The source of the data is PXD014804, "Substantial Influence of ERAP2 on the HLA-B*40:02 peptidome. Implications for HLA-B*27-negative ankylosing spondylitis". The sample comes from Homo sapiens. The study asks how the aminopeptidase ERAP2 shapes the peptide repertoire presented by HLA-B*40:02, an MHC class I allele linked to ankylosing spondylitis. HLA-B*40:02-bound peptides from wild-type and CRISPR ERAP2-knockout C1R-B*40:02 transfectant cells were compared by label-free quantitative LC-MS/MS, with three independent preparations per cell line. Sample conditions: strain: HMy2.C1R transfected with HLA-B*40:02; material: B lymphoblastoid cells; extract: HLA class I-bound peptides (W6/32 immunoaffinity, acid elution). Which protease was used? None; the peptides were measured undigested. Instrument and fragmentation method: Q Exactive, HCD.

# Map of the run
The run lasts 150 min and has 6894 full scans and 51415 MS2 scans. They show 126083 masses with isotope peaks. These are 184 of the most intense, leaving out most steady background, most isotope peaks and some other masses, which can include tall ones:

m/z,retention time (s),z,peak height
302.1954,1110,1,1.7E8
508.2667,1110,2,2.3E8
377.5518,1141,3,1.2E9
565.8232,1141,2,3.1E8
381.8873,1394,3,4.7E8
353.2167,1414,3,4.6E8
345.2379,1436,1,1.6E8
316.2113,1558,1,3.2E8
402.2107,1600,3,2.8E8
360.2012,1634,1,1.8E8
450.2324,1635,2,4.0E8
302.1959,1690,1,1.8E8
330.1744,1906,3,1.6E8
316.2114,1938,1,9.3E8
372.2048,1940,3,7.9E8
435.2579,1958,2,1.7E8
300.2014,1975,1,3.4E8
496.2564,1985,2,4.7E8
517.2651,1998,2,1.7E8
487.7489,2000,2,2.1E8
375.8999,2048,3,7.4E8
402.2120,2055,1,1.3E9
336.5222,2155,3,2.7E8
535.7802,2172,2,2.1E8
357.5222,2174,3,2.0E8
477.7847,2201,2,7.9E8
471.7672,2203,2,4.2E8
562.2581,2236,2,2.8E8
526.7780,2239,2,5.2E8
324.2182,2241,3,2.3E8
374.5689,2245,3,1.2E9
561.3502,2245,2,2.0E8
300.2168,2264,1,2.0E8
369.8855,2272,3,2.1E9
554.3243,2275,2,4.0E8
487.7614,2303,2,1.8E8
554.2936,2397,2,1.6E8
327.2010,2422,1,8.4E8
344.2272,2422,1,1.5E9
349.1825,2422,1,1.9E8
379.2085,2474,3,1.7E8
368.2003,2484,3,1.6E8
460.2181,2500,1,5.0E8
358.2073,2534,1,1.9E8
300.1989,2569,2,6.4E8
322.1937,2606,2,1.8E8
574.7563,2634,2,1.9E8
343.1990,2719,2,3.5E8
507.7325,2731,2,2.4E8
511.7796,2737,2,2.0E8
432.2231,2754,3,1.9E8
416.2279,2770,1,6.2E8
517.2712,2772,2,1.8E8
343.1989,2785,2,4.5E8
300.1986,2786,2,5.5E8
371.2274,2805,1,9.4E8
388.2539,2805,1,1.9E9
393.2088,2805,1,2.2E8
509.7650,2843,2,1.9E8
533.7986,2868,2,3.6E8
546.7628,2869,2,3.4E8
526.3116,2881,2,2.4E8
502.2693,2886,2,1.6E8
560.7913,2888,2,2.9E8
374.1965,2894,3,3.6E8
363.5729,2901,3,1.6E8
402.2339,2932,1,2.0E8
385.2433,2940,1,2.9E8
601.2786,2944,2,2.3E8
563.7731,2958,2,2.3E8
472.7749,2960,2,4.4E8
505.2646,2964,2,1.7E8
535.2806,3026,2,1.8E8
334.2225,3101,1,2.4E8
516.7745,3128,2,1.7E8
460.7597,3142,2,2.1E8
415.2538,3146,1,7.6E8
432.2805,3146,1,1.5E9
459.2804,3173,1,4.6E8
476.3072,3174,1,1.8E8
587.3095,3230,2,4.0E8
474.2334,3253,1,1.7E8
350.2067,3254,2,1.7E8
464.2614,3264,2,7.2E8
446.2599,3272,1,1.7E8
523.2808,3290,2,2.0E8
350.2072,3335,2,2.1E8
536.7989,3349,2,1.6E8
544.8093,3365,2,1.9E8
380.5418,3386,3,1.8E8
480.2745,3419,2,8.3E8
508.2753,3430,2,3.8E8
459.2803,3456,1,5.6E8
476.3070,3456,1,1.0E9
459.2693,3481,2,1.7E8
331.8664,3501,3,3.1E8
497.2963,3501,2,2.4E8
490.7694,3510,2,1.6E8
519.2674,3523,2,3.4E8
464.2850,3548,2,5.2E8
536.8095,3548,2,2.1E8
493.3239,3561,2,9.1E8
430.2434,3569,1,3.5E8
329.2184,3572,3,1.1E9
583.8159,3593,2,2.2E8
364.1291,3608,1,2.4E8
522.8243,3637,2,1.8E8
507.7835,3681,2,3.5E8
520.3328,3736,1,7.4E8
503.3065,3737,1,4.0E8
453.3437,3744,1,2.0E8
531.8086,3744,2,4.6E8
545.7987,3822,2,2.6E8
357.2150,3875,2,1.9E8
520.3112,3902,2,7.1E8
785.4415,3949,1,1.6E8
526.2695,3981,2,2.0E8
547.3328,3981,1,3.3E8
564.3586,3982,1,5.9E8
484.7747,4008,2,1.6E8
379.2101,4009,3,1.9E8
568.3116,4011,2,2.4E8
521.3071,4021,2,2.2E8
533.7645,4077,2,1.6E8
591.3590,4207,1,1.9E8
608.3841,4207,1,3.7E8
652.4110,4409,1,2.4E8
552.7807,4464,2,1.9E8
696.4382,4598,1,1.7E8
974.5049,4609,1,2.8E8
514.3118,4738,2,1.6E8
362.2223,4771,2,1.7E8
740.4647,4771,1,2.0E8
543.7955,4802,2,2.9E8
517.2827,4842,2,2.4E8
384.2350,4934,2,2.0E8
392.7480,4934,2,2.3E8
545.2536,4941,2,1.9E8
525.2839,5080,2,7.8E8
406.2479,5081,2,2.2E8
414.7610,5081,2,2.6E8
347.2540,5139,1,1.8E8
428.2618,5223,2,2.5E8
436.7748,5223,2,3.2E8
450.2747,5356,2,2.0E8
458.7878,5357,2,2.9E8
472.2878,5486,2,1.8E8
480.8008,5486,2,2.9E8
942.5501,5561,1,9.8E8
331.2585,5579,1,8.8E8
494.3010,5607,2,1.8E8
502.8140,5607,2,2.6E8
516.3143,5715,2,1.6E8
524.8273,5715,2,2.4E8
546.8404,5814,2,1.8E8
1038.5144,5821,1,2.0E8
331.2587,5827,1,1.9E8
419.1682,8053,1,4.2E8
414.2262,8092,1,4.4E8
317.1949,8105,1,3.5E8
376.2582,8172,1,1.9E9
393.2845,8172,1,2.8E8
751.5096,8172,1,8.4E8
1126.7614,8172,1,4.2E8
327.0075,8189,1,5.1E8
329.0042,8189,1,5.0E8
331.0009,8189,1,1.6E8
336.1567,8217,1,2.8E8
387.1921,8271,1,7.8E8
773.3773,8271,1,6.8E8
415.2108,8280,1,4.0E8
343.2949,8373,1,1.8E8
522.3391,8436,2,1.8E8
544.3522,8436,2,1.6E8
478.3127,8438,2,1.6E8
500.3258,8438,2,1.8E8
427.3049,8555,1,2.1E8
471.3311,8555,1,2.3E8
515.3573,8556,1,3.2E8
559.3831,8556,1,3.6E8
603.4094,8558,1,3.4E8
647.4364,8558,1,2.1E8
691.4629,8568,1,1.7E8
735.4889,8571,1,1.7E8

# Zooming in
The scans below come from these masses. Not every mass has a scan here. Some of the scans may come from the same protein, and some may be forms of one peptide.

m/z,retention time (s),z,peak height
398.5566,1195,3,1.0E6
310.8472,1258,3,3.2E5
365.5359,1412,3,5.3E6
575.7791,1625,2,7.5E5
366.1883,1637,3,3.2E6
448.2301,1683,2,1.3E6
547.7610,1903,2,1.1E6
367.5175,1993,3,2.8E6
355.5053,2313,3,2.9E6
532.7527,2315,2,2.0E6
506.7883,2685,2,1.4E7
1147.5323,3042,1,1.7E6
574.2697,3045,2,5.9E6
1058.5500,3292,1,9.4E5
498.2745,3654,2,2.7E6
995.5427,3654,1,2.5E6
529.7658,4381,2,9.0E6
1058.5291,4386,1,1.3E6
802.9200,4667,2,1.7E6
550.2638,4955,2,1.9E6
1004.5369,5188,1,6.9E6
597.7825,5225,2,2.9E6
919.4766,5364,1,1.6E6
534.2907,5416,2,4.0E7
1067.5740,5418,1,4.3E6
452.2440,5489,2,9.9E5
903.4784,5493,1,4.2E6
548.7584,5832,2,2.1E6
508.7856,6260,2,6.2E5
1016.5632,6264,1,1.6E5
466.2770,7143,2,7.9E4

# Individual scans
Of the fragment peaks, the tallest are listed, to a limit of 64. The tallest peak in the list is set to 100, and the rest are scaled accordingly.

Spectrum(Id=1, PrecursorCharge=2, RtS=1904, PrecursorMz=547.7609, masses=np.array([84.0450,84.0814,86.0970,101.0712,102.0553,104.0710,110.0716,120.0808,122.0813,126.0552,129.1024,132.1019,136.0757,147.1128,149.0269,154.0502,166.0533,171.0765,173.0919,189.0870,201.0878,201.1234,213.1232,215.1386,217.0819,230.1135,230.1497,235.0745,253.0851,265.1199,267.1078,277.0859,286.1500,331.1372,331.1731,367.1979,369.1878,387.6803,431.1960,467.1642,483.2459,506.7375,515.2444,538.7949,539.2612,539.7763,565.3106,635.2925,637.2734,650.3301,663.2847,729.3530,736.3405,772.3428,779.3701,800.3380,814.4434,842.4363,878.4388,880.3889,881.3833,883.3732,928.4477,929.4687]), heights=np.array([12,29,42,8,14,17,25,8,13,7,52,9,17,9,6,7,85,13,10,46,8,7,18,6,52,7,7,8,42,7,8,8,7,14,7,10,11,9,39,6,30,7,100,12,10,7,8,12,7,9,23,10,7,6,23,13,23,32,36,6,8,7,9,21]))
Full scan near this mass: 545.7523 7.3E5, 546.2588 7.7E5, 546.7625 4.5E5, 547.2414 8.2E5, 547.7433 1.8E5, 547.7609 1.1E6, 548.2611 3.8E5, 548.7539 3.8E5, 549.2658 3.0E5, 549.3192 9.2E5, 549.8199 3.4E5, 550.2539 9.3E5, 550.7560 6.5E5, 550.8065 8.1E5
Best candidate: SEVERQLSM[Oxidation] (prob. 0.99)
Fragment ions: 166.0533: y1 +M[Oxidation], 253.0851: y2 +S, 650.3301: y5 +RQL, 779.3701: y6 +E, 878.4388: y7 +V, 217.0819: b2 +SE, 729.3530: b6, 842.4363: b7 +L, 929.4687: b8 +S, 235.0745: y2-H2O, 189.0870: a2, 814.4434: a7, 84.0450: Imm-E-H2O, 86.0970: Imm-L/I, 101.0712: Imm-Q, 102.0553: Imm-E

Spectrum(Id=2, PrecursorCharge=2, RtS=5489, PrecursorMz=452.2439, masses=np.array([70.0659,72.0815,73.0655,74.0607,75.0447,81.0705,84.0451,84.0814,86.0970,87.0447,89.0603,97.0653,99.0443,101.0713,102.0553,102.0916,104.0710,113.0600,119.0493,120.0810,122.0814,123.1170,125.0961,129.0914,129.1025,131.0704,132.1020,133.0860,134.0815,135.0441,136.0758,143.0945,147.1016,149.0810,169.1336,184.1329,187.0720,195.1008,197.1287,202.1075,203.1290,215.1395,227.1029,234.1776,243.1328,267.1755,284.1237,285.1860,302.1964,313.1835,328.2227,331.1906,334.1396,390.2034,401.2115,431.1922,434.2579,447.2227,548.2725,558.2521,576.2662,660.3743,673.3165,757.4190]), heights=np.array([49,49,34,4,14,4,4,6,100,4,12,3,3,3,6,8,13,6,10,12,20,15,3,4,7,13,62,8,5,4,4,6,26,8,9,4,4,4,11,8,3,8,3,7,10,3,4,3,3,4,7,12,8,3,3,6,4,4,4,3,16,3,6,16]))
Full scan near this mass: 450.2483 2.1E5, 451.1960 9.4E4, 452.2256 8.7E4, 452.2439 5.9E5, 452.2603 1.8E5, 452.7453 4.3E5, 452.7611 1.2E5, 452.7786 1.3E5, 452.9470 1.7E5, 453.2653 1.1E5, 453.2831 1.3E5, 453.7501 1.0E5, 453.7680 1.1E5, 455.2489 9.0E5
Best candidate: LEFGEPVL (prob. 0.98)
Fragment ions: 132.1020: y1 +L, 328.2227: y3 +PV, 243.1328: b2 +LE, 390.2034: b3 +F, 447.2227: b4 +G, 576.2662: b5 +E, 673.3165: b6 +P, 558.2521: b5-H2O, 215.1395: a2, 548.2725: a5, 169.1336: int(PV-CO), 187.0720: int(GE), 197.1287: int(PV), 227.1029: int(EP), 284.1237: int(GEP), 334.1396: int(EFG), 431.1922: int(FGEP), 70.0659: Imm-P, 72.0815: Imm-V, 84.0451: Imm-E-H2O, 86.0970: Imm-L/I, 102.0553: Imm-E, 120.0810: Imm-F

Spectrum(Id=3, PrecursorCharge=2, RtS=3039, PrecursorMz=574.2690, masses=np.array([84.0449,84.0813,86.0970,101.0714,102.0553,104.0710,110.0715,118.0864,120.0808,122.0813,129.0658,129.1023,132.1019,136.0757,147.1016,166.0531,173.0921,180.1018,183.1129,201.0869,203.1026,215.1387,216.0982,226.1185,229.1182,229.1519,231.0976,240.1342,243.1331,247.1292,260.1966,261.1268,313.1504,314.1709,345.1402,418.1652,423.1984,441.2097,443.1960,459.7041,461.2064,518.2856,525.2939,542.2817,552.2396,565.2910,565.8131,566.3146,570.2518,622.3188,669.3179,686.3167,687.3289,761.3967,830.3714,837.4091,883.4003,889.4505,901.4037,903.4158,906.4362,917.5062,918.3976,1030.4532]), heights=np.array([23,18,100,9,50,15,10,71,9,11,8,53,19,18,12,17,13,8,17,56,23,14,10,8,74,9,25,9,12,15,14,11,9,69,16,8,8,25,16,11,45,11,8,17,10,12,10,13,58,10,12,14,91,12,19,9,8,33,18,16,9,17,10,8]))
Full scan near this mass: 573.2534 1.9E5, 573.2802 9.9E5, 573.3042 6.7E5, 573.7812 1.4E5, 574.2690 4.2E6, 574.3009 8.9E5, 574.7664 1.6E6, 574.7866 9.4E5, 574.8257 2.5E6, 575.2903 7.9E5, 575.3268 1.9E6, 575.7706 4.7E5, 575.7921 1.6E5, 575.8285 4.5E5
Best candidate: AELM[Oxidation]PGASGAEV (prob. 0.99)
Fragment ions: 118.0864: y1 +V, 247.1292: y2 +E, 687.3289: y8, 201.0869: b2 +AE, 314.1709: b3 +L, 461.2064: b4 +M[Oxidation], 686.3167: b7 +PGA, 830.3714: b9 +SG, 901.4037: b10 +A, 1030.4532: b11 +E, 229.1182: y2-H2O, 669.3179: y8-H2O, 443.1960: b4-H2O, 622.3188: b7-CH4SO, 837.4091: b10-CH4SO, 883.4003: b10-H2O, 173.0921: a2, 101.0714: int(GA-CO), 129.0658: int(GA), 215.1387: int(EL-CO), 216.0982: int(GAS), 226.1185: int(PGA), 243.1331: int(EL), 261.1268: int(LM[Oxidation]), 313.1504: int(PGAS), 345.1402: int(SGAE), 441.2097: int(PGASGA), 84.0449: Imm-E-H2O, 86.0970: Imm-L/I, 102.0553: Imm-E

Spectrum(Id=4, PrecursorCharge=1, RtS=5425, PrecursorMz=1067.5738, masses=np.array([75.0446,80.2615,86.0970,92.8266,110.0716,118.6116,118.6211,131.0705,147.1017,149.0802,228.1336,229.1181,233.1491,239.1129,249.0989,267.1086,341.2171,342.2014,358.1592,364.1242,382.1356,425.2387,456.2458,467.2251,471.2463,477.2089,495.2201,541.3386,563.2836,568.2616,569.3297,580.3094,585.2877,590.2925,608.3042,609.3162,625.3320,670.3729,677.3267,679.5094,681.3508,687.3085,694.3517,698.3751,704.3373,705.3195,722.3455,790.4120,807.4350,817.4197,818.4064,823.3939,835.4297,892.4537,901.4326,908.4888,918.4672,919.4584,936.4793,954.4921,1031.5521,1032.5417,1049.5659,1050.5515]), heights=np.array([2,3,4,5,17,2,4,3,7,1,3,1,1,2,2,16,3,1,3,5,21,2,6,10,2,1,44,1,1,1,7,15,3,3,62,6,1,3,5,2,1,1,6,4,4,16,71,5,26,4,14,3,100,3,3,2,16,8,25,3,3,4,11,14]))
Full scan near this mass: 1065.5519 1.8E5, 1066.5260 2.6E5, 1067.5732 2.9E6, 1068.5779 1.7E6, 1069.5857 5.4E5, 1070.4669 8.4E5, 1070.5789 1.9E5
Best candidate: HEDLLNITL (prob. 0.99)
Fragment ions: 233.1491: y2 +TL, 267.1086: b2 +HE, 382.1356: b3 +D, 495.2201: b4 +L, 608.3042: b5 +L, 722.3455: b6 +N, 835.4297: b7 +I, 936.4793: b8 +T, 477.2089: b4-H2O, 590.2925: b5-H2O, 704.3373: b6-H2O, 705.3195: b6-NH3, 817.4197: b7-H2O, 818.4064: b7-NH3, 918.4672: b8-H2O, 919.4584: b8-NH3, 239.1129: a2, 467.2251: a4, 580.3094: a5, 694.3517: a6, 807.4350: a7, 908.4888: a8, 1049.5659: precursor-H2O, 1050.5515: precursor-NH3, 228.1336: int(LN), 229.1181: int(DL), 341.2171: int(LLN), 342.2014: int(DLL), 358.1592: int(EDL), 456.2458: int(DLLN), 471.2463: int(EDLL), 86.0970: Imm-L/I, 110.0716: Imm-H

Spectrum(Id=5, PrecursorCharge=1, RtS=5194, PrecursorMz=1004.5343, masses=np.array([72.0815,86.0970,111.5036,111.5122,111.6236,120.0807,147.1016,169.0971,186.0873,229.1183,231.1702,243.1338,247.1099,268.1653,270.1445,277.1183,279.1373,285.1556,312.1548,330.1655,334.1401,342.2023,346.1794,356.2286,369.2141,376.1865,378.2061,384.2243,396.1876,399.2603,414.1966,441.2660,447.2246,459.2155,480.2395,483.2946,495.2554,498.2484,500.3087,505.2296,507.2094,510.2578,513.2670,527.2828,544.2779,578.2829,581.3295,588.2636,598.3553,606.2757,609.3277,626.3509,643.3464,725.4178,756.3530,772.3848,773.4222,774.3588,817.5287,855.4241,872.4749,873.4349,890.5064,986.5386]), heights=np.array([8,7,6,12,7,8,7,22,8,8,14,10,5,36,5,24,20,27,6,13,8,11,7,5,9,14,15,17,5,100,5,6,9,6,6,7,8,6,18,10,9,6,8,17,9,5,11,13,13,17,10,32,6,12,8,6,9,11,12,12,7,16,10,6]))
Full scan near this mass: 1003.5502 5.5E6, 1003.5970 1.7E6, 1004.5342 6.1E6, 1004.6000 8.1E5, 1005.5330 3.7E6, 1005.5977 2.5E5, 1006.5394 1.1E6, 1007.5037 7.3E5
Best candidate: FEVETPAVL (prob. 0.99)
Fragment ions: 231.1702: y2 +VL, 399.2603: y4 +PA, 500.3087: y5 +T, 277.1183: b2 +FE, 376.1865: b3 +V, 505.2296: b4 +E, 606.2757: b5 +T, 873.4349: b8 +PAV, 588.2636: b5-H2O, 756.3530: b7-H2O, 855.4241: b8-H2O, 578.2829: a5, 268.1653: int(PAV), 270.1445: int(TPA), 312.1548: int(VET-H2O), 330.1655: int(VET), 369.2141: int(TPAV), 72.0815: Imm-V, 86.0970: Imm-L/I, 120.0807: Imm-F
Apparently also in the isolation window: LEVGQVVM[Oxidation]L, charge 1, m/z 1003.55; its peaks: 243.1338: b2, 279.1373: y2, 342.2023: b3, 378.2061: y3, 527.2828: b5, 626.3509: b6, 725.4178: b7

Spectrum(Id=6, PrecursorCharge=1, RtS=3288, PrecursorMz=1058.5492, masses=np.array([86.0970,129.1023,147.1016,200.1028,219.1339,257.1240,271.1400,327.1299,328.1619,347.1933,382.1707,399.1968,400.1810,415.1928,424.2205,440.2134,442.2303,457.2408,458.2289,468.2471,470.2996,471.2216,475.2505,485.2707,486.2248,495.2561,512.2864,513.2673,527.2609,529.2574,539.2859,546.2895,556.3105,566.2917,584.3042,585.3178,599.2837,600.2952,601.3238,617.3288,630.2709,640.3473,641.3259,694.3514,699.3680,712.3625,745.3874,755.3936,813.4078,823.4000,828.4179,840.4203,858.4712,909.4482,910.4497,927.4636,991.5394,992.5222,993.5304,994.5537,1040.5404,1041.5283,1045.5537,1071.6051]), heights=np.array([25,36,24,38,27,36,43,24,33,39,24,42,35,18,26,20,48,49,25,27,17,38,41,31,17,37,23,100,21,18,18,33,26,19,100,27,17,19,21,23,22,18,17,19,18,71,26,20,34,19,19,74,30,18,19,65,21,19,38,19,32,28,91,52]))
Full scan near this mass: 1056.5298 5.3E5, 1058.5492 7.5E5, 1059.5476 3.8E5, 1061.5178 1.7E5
Best candidate: AEIGAAAQQSL (prob. 0.99)
Fragment ions: 219.1339: y2 +SL, 347.1933: y3 +Q, 475.2505: y4 +Q, 546.2895: y5 +A, 617.3288: y6 +A, 745.3874: y8 +GA, 858.4712: y9 +I, 442.2303: b5, 513.2673: b6 +A, 584.3042: b7 +A, 712.3625: b8 +Q, 840.4203: b9 +Q, 927.4636: b10 +S, 457.2408: y4-H2O, 529.2574: y5-NH3, 600.2952: y6-NH3, 424.2205: b5-H2O, 495.2561: b6-H2O, 566.2917: b7-H2O, 694.3514: b8-H2O, 823.4000: b9-NH3, 909.4482: b10-H2O, 485.2707: a6, 556.3105: a7, 1040.5404: precursor-H2O, 1041.5283: precursor-NH3, 200.1028: int(AQ), 257.1240: int(QQ), 271.1400: int(AAQ), 328.1619: int(AQQ), 399.1968: int(AAQQ), 415.1928: int(AQQS), 86.0970: Imm-L/I, 910.4497: b10-H2O isotope

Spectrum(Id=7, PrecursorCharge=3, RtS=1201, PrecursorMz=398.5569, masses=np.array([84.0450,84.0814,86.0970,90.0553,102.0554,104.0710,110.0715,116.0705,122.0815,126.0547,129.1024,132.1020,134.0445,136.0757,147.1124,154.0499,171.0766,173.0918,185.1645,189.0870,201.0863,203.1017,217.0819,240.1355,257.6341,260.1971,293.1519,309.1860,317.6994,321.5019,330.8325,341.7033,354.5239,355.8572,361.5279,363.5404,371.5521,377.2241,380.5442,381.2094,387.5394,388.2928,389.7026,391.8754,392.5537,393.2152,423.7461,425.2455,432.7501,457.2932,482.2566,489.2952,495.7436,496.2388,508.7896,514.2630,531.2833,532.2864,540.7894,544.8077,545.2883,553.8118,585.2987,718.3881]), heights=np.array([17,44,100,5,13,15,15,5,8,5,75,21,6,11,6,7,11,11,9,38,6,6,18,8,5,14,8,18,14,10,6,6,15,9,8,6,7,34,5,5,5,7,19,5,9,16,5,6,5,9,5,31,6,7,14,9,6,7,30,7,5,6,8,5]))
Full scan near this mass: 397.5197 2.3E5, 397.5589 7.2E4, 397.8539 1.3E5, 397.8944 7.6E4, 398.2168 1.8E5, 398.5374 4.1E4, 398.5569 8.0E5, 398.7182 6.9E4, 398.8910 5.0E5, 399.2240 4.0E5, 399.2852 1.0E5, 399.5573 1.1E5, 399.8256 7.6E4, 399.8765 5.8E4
Best candidate: SEKNM[Oxidation]SIKKL (prob. 0.70); alternatively SEKNM[Oxidation]ISKLK (prob. 0.30)
Different peptides fit this precursor.
Fragment ions (best match): 132.1020: y1 +L, 260.1971: y2 +K, 388.2928: y3 +K, 425.2455: y7++, 489.2952: y8++ +K, 553.8118: y9++ +E, 217.0819: b2 +SE, 173.0918: b3++ +K, 457.2932: y8-CH4SO++, 544.8077: y9-H2O++, 189.0870: a2, 377.2241: precursor-CH4SO+++, 392.5537: precursor-H2O+++, 84.0450: Imm-E-H2O, 84.0814: Imm-K-NH3, 86.0970: Imm-L/I, 102.0554: Imm-E

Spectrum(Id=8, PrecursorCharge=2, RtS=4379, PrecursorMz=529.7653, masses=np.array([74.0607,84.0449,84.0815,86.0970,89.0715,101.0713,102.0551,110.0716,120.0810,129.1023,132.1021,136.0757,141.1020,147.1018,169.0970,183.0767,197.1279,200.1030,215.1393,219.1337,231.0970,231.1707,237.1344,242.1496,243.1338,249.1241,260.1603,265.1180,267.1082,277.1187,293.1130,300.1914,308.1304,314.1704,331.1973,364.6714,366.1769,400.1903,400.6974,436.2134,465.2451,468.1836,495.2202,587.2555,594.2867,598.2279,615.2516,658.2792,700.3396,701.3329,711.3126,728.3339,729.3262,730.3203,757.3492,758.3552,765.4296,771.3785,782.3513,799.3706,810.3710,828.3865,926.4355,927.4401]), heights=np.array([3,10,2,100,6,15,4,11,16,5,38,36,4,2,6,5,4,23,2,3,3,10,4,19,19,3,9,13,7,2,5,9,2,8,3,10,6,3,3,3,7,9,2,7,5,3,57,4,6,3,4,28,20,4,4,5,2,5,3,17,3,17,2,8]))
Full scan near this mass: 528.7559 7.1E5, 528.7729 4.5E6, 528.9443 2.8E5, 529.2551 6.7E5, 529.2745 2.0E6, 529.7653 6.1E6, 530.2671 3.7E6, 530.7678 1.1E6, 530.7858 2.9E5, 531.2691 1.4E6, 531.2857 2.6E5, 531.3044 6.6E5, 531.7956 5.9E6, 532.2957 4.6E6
Best candidate: HESNFIAQL (prob. 0.99)
Fragment ions: 132.1021: y1 +L, 260.1603: y2 +Q, 331.1973: y3 +A, 267.1082: b2 +HE, 468.1836: b4 +SN, 615.2516: b5 +F, 308.1304: b5++, 728.3339: b6 +I, 364.6714: b6++, 799.3706: b7 +A, 400.1903: b7++, 927.4401: b8 +Q, 242.1496: y2-H2O, 243.1338: y2-NH3, 314.1704: y3-NH3, 598.2279: b5-NH3, 711.3126: b6-NH3, 782.3513: b7-NH3, 587.2555: a5, 700.3396: a6, 771.3785: a7, 200.1030: int(AQ), 84.0449: Imm-E-H2O, 86.0970: Imm-L/I, 101.0713: Imm-Q, 102.0551: Imm-E, 110.0716: Imm-H, 120.0810: Imm-F

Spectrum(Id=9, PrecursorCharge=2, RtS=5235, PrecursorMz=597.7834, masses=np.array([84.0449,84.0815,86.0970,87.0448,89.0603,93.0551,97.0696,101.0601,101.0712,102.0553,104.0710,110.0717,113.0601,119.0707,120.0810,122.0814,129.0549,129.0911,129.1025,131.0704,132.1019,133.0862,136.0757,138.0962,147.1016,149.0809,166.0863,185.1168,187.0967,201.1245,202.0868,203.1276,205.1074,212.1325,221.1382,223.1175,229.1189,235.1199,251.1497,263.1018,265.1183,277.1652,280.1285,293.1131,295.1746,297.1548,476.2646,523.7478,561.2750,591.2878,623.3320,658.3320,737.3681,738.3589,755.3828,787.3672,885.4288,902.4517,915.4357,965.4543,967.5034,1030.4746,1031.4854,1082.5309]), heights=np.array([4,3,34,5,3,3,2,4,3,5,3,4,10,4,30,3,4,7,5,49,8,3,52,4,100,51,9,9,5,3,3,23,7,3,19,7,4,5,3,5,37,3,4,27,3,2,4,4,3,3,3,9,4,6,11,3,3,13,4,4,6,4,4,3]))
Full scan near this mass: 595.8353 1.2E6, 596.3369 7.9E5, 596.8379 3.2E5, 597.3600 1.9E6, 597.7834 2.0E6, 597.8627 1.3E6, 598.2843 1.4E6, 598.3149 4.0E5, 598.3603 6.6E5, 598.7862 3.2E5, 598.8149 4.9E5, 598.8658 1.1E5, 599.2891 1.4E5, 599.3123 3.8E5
Best candidate: YEFPHLQNF (prob. 0.99)
Fragment ions: 166.0863: y1 +F, 280.1285: y2 +N, 658.3320: y5 +HLQ, 755.3828: y6 +P, 902.4517: y7 +F, 1031.4854: y8 +E, 293.1131: b2 +YE, 915.4357: b7, 263.1018: y2-NH3, 738.3589: y6-NH3, 885.4288: y7-NH3, 265.1183: a2, 476.2646: int(PHLQ), 84.0449: Imm-E-H2O, 86.0970: Imm-L/I, 101.0712: Imm-Q, 102.0553: Imm-E, 110.0717: Imm-H, 120.0810: Imm-F, 136.0757: Imm-Y

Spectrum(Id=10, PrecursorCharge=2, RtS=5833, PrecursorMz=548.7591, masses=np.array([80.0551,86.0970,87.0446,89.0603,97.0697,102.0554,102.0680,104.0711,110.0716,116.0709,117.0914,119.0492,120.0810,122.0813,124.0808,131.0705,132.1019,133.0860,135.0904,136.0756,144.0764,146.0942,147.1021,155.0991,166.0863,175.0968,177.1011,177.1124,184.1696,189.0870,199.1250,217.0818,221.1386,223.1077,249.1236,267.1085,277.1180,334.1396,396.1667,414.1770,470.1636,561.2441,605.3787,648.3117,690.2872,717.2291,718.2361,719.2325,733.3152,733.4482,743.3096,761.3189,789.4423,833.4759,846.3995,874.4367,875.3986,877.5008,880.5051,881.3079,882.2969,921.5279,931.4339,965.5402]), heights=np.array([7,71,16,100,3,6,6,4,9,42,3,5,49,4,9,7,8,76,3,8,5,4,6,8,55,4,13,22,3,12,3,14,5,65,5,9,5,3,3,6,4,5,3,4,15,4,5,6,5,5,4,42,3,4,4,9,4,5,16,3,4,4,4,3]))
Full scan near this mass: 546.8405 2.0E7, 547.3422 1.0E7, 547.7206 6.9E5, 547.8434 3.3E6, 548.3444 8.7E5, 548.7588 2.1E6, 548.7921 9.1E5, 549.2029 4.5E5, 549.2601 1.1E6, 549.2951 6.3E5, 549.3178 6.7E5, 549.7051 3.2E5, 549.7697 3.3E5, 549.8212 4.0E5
Best candidate: HEFFEAIGF (prob. 0.99)
Fragment ions: 166.0863: y1 +F, 223.1077: y2 +G, 267.1085: b2 +HE, 414.1770: b3 +F, 561.2441: b4 +F, 690.2872: b5 +E, 761.3189: b6 +A, 931.4339: b8 +IG, 396.1667: b3-H2O, 743.3096: b6-H2O, 86.0970: Imm-L/I, 102.0554: Imm-E, 110.0716: Imm-H, 120.0810: Imm-F

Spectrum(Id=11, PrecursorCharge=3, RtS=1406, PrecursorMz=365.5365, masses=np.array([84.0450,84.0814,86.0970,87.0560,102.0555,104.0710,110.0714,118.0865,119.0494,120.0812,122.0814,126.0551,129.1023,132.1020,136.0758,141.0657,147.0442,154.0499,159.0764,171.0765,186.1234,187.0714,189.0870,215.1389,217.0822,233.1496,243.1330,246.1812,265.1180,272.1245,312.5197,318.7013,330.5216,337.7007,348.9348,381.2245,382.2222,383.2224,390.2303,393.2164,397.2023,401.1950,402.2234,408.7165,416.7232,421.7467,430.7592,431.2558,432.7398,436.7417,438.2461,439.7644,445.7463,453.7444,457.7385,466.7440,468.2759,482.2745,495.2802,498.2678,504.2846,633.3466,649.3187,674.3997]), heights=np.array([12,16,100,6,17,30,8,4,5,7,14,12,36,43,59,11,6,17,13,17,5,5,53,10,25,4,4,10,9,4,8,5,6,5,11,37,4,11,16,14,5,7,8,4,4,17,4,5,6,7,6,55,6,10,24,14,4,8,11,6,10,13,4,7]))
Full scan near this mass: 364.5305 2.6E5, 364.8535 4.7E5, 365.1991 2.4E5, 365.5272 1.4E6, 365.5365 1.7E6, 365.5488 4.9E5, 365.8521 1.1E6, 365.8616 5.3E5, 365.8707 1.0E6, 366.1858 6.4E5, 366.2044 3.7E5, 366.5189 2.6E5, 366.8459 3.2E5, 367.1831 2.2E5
Best candidate: SELERPHKV (prob. 0.99)
Fragment ions: 118.0865: y1 +V, 246.1812: y2 +K, 318.7013: y5++ +RPH, 383.2224: y6++ +E, 439.7644: y7++ +L, 504.2846: y8++ +E, 217.0822: b2 +SE, 430.7592: y7-H2O++, 431.2558: y7-NH3++, 495.2802: y8-H2O++, 189.0870: a2, 84.0450: Imm-E-H2O, 84.0814: Imm-K-NH3, 86.0970: Imm-L/I, 102.0555: Imm-E, 110.0714: Imm-H

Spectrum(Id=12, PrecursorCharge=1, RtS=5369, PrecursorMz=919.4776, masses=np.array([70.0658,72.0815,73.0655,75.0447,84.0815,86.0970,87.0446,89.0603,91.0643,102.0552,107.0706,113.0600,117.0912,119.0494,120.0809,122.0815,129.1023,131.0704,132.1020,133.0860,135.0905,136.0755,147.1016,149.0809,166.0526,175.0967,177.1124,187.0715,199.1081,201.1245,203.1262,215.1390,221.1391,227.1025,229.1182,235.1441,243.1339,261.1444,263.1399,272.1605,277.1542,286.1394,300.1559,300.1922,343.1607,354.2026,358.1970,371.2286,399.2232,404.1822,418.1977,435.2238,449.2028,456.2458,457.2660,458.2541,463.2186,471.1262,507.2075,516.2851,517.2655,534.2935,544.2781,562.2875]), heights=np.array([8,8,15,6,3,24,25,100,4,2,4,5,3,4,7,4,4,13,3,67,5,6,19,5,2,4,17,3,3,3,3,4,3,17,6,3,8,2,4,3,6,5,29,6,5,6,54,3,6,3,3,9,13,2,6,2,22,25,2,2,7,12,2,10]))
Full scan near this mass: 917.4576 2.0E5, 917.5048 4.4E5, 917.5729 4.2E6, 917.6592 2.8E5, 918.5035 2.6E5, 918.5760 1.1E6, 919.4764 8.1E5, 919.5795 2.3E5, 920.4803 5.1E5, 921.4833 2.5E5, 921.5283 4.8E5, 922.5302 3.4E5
Best candidate: GEIYVPEL (prob. 0.99)
Fragment ions: 132.1020: y1 +L, 261.1444: y2 +E, 358.1970: y3 +P, 457.2660: y4 +V, 187.0715: b2 +GE, 300.1559: b3 +I, 463.2186: b4 +Y, 562.2875: b5 +V, 243.1339: y2-H2O, 544.2781: b5-H2O, 272.1605: a3, 435.2238: a4, 534.2935: a5, 70.0658: Imm-P, 72.0815: Imm-V, 86.0970: Imm-L/I, 102.0552: Imm-E, 136.0755: Imm-Y

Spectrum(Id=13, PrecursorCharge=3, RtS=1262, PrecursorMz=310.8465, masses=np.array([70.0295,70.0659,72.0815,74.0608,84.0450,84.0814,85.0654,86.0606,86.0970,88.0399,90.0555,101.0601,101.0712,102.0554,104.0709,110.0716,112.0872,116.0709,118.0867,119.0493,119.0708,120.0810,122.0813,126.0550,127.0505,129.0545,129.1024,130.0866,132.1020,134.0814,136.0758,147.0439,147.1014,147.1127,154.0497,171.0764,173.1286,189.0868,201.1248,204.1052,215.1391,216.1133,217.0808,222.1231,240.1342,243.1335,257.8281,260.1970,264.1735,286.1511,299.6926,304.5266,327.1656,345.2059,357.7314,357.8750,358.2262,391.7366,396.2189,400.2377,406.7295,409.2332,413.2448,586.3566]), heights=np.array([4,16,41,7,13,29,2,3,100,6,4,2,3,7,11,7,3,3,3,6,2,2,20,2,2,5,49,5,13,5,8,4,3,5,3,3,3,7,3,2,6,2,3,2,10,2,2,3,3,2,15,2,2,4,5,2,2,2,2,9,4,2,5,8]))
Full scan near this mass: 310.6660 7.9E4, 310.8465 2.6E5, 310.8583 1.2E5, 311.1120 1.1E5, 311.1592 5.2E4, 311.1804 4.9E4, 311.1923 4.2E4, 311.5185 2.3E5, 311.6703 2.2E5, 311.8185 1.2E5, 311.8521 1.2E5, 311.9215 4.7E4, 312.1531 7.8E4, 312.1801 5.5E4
Best candidate: SEKPQTKL (prob. 0.95)
Fragment ions: 132.1020: y1 +L, 260.1970: y2 +K, 586.3566: y5 +PQT, 357.7314: y6++ +K, 217.0808: b2 +SE, 413.2448: y7-H2O++, 327.1656: b3-H2O, 189.0868: a2, 70.0659: Imm-P, 74.0608: Imm-T, 84.0450: Imm-E-H2O, 84.0814: Imm-K-NH3, 86.0970: Imm-L/I, 101.0712: Imm-Q, 102.0554: Imm-E

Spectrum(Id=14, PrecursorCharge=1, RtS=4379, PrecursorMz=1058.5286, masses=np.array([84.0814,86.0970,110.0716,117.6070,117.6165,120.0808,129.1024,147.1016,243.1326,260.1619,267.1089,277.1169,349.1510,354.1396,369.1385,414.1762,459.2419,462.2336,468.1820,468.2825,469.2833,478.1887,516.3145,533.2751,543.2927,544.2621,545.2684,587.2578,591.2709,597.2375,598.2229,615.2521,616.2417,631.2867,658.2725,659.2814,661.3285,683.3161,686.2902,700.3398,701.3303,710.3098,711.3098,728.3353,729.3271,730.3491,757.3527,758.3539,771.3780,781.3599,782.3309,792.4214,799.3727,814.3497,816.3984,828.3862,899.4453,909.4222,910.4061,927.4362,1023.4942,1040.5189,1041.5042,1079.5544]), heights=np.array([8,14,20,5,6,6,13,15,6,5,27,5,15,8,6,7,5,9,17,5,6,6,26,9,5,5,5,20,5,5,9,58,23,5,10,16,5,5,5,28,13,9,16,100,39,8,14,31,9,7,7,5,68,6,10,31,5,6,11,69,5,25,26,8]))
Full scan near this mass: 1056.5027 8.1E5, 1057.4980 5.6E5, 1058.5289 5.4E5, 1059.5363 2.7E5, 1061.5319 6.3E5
Same neutral mass as scan 8, at another charge and at about the same time. Recurring here: scan 8's b2, b4, b5, b6, b7, b8 and y2.
Best candidate: HESNFIAQL (prob. 0.99)
Fragment ions: 260.1619: y2 +QL, 792.4214: y7, 267.1089: b2 +HE, 354.1396: b3 +S, 468.1820: b4 +N, 615.2521: b5 +F, 728.3353: b6 +I, 799.3727: b7 +A, 927.4362: b8 +Q, 597.2375: b5-H2O, 598.2229: b5-NH3, 711.3098: b6-NH3, 781.3599: b7-H2O, 909.4222: b8-H2O, 910.4061: b8-NH3, 587.2578: a5, 700.3398: a6, 771.3780: a7, 1040.5189: precursor-H2O, 1041.5042: precursor-NH3, 349.1510: int(SNF), 462.2336: int(SNFI), 86.0970: Imm-L/I, 110.0716: Imm-H, 120.0808: Imm-F

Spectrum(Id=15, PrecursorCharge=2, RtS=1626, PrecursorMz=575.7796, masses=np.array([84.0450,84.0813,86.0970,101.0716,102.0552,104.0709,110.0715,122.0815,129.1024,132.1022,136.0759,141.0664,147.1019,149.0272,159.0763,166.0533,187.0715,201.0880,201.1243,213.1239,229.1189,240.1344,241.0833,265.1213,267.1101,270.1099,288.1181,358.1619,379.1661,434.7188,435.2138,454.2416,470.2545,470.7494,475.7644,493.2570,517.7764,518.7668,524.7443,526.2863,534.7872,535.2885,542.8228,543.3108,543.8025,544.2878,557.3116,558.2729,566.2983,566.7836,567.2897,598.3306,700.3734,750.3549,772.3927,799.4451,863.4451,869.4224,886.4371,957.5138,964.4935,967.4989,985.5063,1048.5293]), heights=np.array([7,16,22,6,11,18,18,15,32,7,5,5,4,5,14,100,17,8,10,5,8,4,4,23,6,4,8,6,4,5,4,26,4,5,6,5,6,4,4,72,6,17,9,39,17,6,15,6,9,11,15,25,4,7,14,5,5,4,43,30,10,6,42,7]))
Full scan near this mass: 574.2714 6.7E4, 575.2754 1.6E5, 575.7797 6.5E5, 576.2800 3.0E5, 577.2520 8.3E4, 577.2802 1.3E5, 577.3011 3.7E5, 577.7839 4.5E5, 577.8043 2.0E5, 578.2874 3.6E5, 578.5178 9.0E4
Best candidate: GETIRSQNVM[Oxidation] (prob. 0.99)
Fragment ions: 166.0533: y1 +M[Oxidation], 265.1213: y2 +V, 379.1661: y3 +N, 750.3549: y6 +RSQ, 863.4451: y7 +I, 964.4935: y8 +T, 187.0715: b2 +GE, 288.1181: b3 +T, 557.3116: b5 +IR, 772.3927: b7 +SQ, 886.4371: b8 +N, 985.5063: b9 +V, 493.2570: b9++, 201.1243: y2-CH4SO, 799.4451: y7-CH4SO, 270.1099: b3-H2O, 869.4224: b8-NH3, 434.7188: b8-H2O++, 435.2138: b8-NH3++, 967.4989: b9-H2O, 159.0763: a2, 957.5138: a9, 84.0450: Imm-E-H2O, 86.0970: Imm-L/I, 101.0716: Imm-Q, 102.0552: Imm-E

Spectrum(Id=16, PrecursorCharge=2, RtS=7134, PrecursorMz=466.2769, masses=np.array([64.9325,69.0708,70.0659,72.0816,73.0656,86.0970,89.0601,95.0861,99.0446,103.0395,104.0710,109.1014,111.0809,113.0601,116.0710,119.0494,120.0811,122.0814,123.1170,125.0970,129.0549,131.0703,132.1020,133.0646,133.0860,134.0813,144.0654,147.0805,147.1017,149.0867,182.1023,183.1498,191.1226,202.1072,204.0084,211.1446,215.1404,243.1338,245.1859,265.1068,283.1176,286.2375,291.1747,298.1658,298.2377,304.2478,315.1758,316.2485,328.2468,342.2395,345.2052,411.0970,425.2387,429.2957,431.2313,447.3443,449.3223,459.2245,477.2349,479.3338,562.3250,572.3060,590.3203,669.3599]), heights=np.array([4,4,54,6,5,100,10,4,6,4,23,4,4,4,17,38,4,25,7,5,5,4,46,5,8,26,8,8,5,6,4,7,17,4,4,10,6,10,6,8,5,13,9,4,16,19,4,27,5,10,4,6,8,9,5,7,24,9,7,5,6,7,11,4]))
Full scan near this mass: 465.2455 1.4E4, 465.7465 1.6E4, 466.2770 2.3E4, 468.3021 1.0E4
Best candidate: IEFSLPLI (prob. 0.98)
Fragment ions: 132.1020: y1 +I, 245.1859: y2 +L, 342.2395: y3 +P, 243.1338: b2 +IE, 477.2349: b4 +FS, 590.3203: b5 +L, 459.2245: b4-H2O, 572.3060: b5-H2O, 669.3599: b6-H2O, 215.1404: a2, 562.3250: a5, 70.0659: Imm-P, 86.0970: Imm-L/I, 120.0811: Imm-F

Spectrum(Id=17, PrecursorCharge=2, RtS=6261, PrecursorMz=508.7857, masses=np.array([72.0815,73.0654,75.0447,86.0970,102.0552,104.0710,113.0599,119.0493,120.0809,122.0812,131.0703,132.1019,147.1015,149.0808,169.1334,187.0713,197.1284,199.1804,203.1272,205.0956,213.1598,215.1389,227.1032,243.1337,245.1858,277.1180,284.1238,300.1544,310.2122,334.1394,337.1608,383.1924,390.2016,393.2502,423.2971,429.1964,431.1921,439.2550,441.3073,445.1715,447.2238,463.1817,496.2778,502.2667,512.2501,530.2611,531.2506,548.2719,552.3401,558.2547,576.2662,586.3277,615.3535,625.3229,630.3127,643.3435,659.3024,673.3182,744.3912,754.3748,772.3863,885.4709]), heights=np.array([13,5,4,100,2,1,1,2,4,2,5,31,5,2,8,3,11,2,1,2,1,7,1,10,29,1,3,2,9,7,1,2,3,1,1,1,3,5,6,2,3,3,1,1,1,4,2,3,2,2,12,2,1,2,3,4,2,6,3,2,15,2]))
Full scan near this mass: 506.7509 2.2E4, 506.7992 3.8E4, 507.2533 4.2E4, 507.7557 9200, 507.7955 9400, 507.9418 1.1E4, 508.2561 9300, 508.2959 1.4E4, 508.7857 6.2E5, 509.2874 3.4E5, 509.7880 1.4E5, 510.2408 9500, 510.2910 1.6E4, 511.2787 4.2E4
Relative to scan 2, this peptide measures about 113.08 Da heavier. Shared peaks include that scan's b2, b3, b4, b5, b6 and y1. Shifted by that mass: that scan's y3 to 441.3073 (y4 here).
Best candidate: LEFGEPVLL (prob. 0.99)
Fragment ions: 132.1019: y1 +L, 245.1858: y2 +L, 441.3073: y4 +PV, 243.1337: b2 +LE, 390.2016: b3 +F, 447.2238: b4 +G, 576.2662: b5 +E, 673.3182: b6 +P, 772.3863: b7 +V, 885.4709: b8 +L, 423.2971: y4-H2O, 552.3401: y5-H2O, 558.2547: b5-H2O, 754.3748: b7-H2O, 215.1389: a2, 548.2719: a5, 744.3912: a7, 169.1334: int(PV-CO), 187.0713: int(GE), 197.1284: int(PV), 205.0956: int(FG), 213.1598: int(VL), 227.1032: int(EP), 277.1180: int(EF), 284.1238: int(GEP), 310.2122: int(PVL), 334.1394: int(EFG), 383.1924: int(GEPV), 431.1921: int(FGEP), 439.2550: int(EPVL), 463.1817: int(EFGE), 72.0815: Imm-V, 86.0970: Imm-L/I, 102.0552: Imm-E, 120.0809: Imm-F

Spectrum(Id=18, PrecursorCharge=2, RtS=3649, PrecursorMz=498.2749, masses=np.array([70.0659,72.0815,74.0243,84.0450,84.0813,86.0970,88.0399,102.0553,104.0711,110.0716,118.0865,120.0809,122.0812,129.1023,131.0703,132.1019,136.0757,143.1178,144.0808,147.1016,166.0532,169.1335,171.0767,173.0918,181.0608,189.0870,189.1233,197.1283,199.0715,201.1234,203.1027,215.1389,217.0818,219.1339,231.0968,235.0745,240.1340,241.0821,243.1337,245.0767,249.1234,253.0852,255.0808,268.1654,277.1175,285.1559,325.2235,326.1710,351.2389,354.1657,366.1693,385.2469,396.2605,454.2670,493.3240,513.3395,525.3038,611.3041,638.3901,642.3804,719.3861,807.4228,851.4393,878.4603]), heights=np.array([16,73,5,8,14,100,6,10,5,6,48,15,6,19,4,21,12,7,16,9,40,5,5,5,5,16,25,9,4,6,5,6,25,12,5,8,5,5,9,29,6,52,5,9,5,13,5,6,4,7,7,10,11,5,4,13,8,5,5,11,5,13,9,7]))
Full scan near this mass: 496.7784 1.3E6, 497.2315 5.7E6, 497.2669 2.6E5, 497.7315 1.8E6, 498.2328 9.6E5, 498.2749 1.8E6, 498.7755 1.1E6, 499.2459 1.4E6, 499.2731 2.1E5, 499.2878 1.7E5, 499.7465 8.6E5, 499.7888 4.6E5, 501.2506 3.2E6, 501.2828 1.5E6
Best candidate: [Gln->pyro-Glu]-QEIEKPVAV (prob. 0.99)
Fragment ions: 118.0865: y1 +V, 189.1233: y2 +A, 385.2469: y4 +PV, 513.3395: y5 +K, 642.3804: y6 +E, 241.0821: b2 +[Gln->pyro-Glu]-QE, 354.1657: b3 +I, 611.3041: b5 +EK, 807.4228: b7 +PV, 878.4603: b8 +A, 84.0450: a1, 326.1710: a3, 169.1335: int(PV-CO), 197.1283: int(PV), 215.1389: int(EI-CO), 243.1337: int(EI), 268.1654: int(PVA), 325.2235: int(KPV), 396.2605: int(KPVA), 454.2670: int(EKPV), 70.0659: Imm-P, 72.0815: Imm-V, 84.0813: Imm-K-NH3, 86.0970: Imm-L/I, 102.0553: Imm-E

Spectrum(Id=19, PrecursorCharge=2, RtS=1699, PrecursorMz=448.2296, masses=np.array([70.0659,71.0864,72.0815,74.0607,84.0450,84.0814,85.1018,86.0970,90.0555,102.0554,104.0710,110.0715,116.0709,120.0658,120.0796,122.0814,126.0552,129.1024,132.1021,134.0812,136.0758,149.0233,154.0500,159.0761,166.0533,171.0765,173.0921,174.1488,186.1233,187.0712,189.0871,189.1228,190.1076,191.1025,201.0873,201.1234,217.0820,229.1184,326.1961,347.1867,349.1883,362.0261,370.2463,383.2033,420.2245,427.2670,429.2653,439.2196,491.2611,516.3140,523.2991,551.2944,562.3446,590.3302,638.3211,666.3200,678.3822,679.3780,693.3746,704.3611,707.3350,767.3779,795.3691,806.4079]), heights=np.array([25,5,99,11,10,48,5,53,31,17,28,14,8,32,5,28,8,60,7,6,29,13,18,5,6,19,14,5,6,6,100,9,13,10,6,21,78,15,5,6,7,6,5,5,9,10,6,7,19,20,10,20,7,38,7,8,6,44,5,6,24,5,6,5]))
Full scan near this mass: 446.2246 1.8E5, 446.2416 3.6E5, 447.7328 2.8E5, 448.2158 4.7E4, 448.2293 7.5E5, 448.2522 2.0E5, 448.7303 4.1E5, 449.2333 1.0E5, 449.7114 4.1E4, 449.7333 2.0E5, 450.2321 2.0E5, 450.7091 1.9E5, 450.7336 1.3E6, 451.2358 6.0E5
Best candidate: SEYGKAAVA (prob. 0.90)
Fragment ions: 90.0555: y1 +A, 189.1228: y2 +V, 516.3140: y6, 679.3780: y7 +Y, 217.0820: b2 +SE, 707.3350: b7, 806.4079: b8 +V, 189.0871: a2, 439.2196: precursor-H2O++, 349.1883: int(YGK), 370.2463: int(KAAV), 420.2245: int(YGKA), 72.0815: Imm-V, 84.0450: Imm-E-H2O, 84.0814: Imm-K-NH3, 102.0554: Imm-E, 136.0758: Imm-Y

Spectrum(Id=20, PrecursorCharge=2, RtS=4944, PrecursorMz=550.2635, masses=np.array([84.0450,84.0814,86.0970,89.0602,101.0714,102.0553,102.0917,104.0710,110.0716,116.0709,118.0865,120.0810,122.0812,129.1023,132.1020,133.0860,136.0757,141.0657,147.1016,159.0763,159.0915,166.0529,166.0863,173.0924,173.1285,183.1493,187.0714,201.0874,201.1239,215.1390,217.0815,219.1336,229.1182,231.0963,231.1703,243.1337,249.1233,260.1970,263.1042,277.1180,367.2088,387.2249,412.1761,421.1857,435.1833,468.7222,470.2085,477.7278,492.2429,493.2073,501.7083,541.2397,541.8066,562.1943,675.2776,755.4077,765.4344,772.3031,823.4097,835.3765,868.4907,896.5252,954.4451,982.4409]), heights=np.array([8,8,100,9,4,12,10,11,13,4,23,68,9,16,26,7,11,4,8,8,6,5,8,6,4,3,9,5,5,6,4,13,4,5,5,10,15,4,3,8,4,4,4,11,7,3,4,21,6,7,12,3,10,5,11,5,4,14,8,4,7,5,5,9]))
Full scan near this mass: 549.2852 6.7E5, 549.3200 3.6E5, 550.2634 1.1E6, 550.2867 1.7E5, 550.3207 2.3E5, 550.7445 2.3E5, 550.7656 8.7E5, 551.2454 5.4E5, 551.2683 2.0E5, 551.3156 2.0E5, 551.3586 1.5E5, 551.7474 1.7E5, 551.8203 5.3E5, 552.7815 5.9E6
Best candidate: FEWHDGPLV (prob. 0.98)
Fragment ions: 118.0865: y1 +V, 231.1703: y2 +L, 823.4097: y7, 277.1180: b2 +FE, 772.3031: b6, 435.1833: b7++ +P, 982.4409: b8 +L, 249.1233: a2, 954.4451: a8, 84.0450: Imm-E-H2O, 86.0970: Imm-L/I, 102.0553: Imm-E, 110.0716: Imm-H, 120.0810: Imm-F, 159.0915: Imm-W

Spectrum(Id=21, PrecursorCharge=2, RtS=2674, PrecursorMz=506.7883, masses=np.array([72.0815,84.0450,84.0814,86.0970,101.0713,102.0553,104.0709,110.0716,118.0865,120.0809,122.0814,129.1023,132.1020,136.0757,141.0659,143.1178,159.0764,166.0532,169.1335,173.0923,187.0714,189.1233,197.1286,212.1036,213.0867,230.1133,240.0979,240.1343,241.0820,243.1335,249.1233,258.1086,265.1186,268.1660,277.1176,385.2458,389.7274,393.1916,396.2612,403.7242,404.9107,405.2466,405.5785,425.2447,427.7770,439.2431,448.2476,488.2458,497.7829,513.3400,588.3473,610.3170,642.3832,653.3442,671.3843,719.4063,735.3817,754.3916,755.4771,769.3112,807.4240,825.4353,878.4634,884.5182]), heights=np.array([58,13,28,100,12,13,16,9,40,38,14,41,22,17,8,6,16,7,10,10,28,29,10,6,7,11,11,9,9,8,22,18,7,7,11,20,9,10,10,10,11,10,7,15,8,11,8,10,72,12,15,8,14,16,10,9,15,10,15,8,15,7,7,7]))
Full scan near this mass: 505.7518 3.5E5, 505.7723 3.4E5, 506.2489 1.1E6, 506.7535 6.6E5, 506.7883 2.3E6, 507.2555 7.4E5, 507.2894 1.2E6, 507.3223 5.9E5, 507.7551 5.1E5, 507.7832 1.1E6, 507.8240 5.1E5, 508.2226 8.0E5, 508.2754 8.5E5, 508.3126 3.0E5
Relative to scan 18, the neutral mass is about 17.03 Da heavier. Recurring here: that scan's y1, y2, y4, y5 and y6. Shifted by that mass: scan 18's b2 to 258.1086.
Best candidate: QEIEKPVAV (prob. 0.99)
Fragment ions: 118.0865: y1 +V, 189.1233: y2 +A, 385.2458: y4 +PV, 513.3400: y5 +K, 642.3832: y6 +E, 884.5182: y8 +EI, 258.1086: b2 +QE, 448.2476: b8++, 240.0979: b2-H2O, 241.0820: b2-NH3, 610.3170: b5-H2O, 807.4240: b7-NH3, 403.7242: b7-H2O++, 878.4634: b8-NH3, 439.2431: b8-H2O++, 101.0713: a1, 230.1133: a2, 497.7829: precursor-H2O++, 169.1335: int(PV-CO), 197.1286: int(PV), 243.1335: int(EI), 268.1660: int(PVA), 396.2612: int(KPVA), 72.0815: Imm-V, 84.0450: Imm-E-H2O, 84.0814: Imm-K-NH3, 86.0970: Imm-L/I, 102.0553: Imm-E

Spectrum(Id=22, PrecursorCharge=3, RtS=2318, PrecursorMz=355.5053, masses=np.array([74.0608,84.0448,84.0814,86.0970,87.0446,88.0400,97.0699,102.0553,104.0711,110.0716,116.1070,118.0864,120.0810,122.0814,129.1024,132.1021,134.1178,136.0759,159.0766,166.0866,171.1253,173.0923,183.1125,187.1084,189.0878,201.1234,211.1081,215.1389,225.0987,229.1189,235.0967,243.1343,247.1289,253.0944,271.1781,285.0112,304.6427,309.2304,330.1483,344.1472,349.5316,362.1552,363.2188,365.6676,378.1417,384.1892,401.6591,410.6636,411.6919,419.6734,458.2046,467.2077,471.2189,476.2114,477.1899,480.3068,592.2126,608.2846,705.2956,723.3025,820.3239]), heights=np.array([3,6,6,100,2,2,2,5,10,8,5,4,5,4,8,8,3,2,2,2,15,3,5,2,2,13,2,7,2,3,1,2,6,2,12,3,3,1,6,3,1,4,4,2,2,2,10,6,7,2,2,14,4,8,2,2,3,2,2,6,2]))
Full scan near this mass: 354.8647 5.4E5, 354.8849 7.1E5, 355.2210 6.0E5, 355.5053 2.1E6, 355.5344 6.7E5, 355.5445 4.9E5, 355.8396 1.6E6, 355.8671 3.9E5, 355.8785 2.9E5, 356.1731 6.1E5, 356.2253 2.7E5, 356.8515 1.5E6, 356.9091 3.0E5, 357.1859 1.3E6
Best candidate: IEVDHSHDL (prob. 0.99)
Fragment ions: 132.1021: y1 +L, 247.1289: y2 +D, 384.1892: y3 +H, 471.2189: y4 +S, 608.2846: y5 +H, 304.6427: y5++, 723.3025: y6 +D, 362.1552: y6++, 411.6919: y7++ +V, 476.2114: y8++ +E, 243.1343: b2 +IE, 467.2077: b8++, 229.1189: y2-H2O, 705.2956: y6-H2O, 458.2046: b8-H2O++, 215.1389: a2, 225.0987: int(HS), 253.0944: int(DH), 344.1472: int(EVD), 84.0448: Imm-E-H2O, 86.0970: Imm-L/I, 88.0400: Imm-D, 102.0553: Imm-E, 110.0716: Imm-H

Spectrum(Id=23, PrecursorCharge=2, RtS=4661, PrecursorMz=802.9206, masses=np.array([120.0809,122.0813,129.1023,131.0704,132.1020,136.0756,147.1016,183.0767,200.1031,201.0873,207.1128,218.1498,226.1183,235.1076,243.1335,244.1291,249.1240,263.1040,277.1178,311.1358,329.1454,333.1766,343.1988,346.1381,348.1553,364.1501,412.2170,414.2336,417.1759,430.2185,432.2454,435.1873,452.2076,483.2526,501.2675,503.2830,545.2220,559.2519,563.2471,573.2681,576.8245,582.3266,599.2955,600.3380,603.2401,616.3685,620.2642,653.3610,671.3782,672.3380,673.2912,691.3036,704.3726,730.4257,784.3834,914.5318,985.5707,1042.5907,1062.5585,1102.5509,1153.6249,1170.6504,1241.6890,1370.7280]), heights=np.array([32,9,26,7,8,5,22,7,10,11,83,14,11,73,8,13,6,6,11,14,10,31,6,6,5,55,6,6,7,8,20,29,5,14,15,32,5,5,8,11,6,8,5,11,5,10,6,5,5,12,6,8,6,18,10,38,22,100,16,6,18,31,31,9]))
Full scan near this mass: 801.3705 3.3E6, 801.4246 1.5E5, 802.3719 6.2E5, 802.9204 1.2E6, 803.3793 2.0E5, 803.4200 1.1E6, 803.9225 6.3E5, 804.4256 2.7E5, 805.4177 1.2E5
Best candidate: unknown

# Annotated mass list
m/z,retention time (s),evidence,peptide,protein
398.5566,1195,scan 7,SEKNM[Oxidation]SIKKL (uncertain),"PSMC5, if the peptide is right"
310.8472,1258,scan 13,SEKPQTKL,TCF3 (or a close relative)
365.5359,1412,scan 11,SELERPHKV,ELOA
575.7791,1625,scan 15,GETIRSQNVM[Oxidation],TCP1
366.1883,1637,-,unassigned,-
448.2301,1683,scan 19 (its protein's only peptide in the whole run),SEYGKAAVA,NAPG (rests on one peptide)
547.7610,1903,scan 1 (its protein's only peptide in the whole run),SEVERQLSM[Oxidation],BICDL1 (rests on one peptide)
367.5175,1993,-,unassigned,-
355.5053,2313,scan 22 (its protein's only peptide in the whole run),IEVDHSHDL,PHAX (rests on one peptide)
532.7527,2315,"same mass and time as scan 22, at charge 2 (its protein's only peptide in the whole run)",IEVDHSHDL,PHAX (rests on one peptide)
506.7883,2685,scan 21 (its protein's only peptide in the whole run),QEIEKPVAV,RPP30 (rests on one peptide)
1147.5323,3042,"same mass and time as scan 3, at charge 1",AELM[Oxidation]PGASGAEV,PSMC5
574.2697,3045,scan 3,AELM[Oxidation]PGASGAEV,PSMC5
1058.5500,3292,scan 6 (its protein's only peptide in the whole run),AEIGAAAQQSL,CDK5RAP3 (rests on one peptide)
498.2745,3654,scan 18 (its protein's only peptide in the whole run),[Gln->pyro-Glu]-QEIEKPVAV,RPP30 (rests on one peptide)
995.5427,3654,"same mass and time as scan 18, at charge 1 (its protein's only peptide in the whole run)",[Gln->pyro-Glu]-QEIEKPVAV,RPP30 (rests on one peptide)
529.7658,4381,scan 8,HESNFIAQL,MDN1
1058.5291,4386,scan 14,HESNFIAQL,MDN1
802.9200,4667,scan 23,unassigned,-
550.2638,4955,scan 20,FEWHDGPLV,MDN1
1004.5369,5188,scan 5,FEVETPAVL,GAK
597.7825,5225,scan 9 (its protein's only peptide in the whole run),YEFPHLQNF,ENPP4 (rests on one peptide)
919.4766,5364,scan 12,GEIYVPEL,MDN1
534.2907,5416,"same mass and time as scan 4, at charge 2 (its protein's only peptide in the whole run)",HEDLLNITL,KIFAP3 (rests on one peptide)
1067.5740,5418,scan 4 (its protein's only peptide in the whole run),HEDLLNITL,KIFAP3 (rests on one peptide)
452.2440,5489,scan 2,LEFGEPVL,MDN1
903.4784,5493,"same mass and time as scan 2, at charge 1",LEFGEPVL,MDN1
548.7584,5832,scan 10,HEFFEAIGF,UBXN6
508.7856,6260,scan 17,LEFGEPVLL,MDN1
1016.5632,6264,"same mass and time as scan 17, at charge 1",LEFGEPVLL,MDN1
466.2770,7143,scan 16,IEFSLPLI,DONSON

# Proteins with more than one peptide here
- Scans 2, 8, 12, 14, 17 and 20: 5 peptides of Midasin (MDN1, Q9NU22). These scans cover residues 1380-1388, 1448-1456, 1844-1851 and 5076-5084 of its 5596 residues.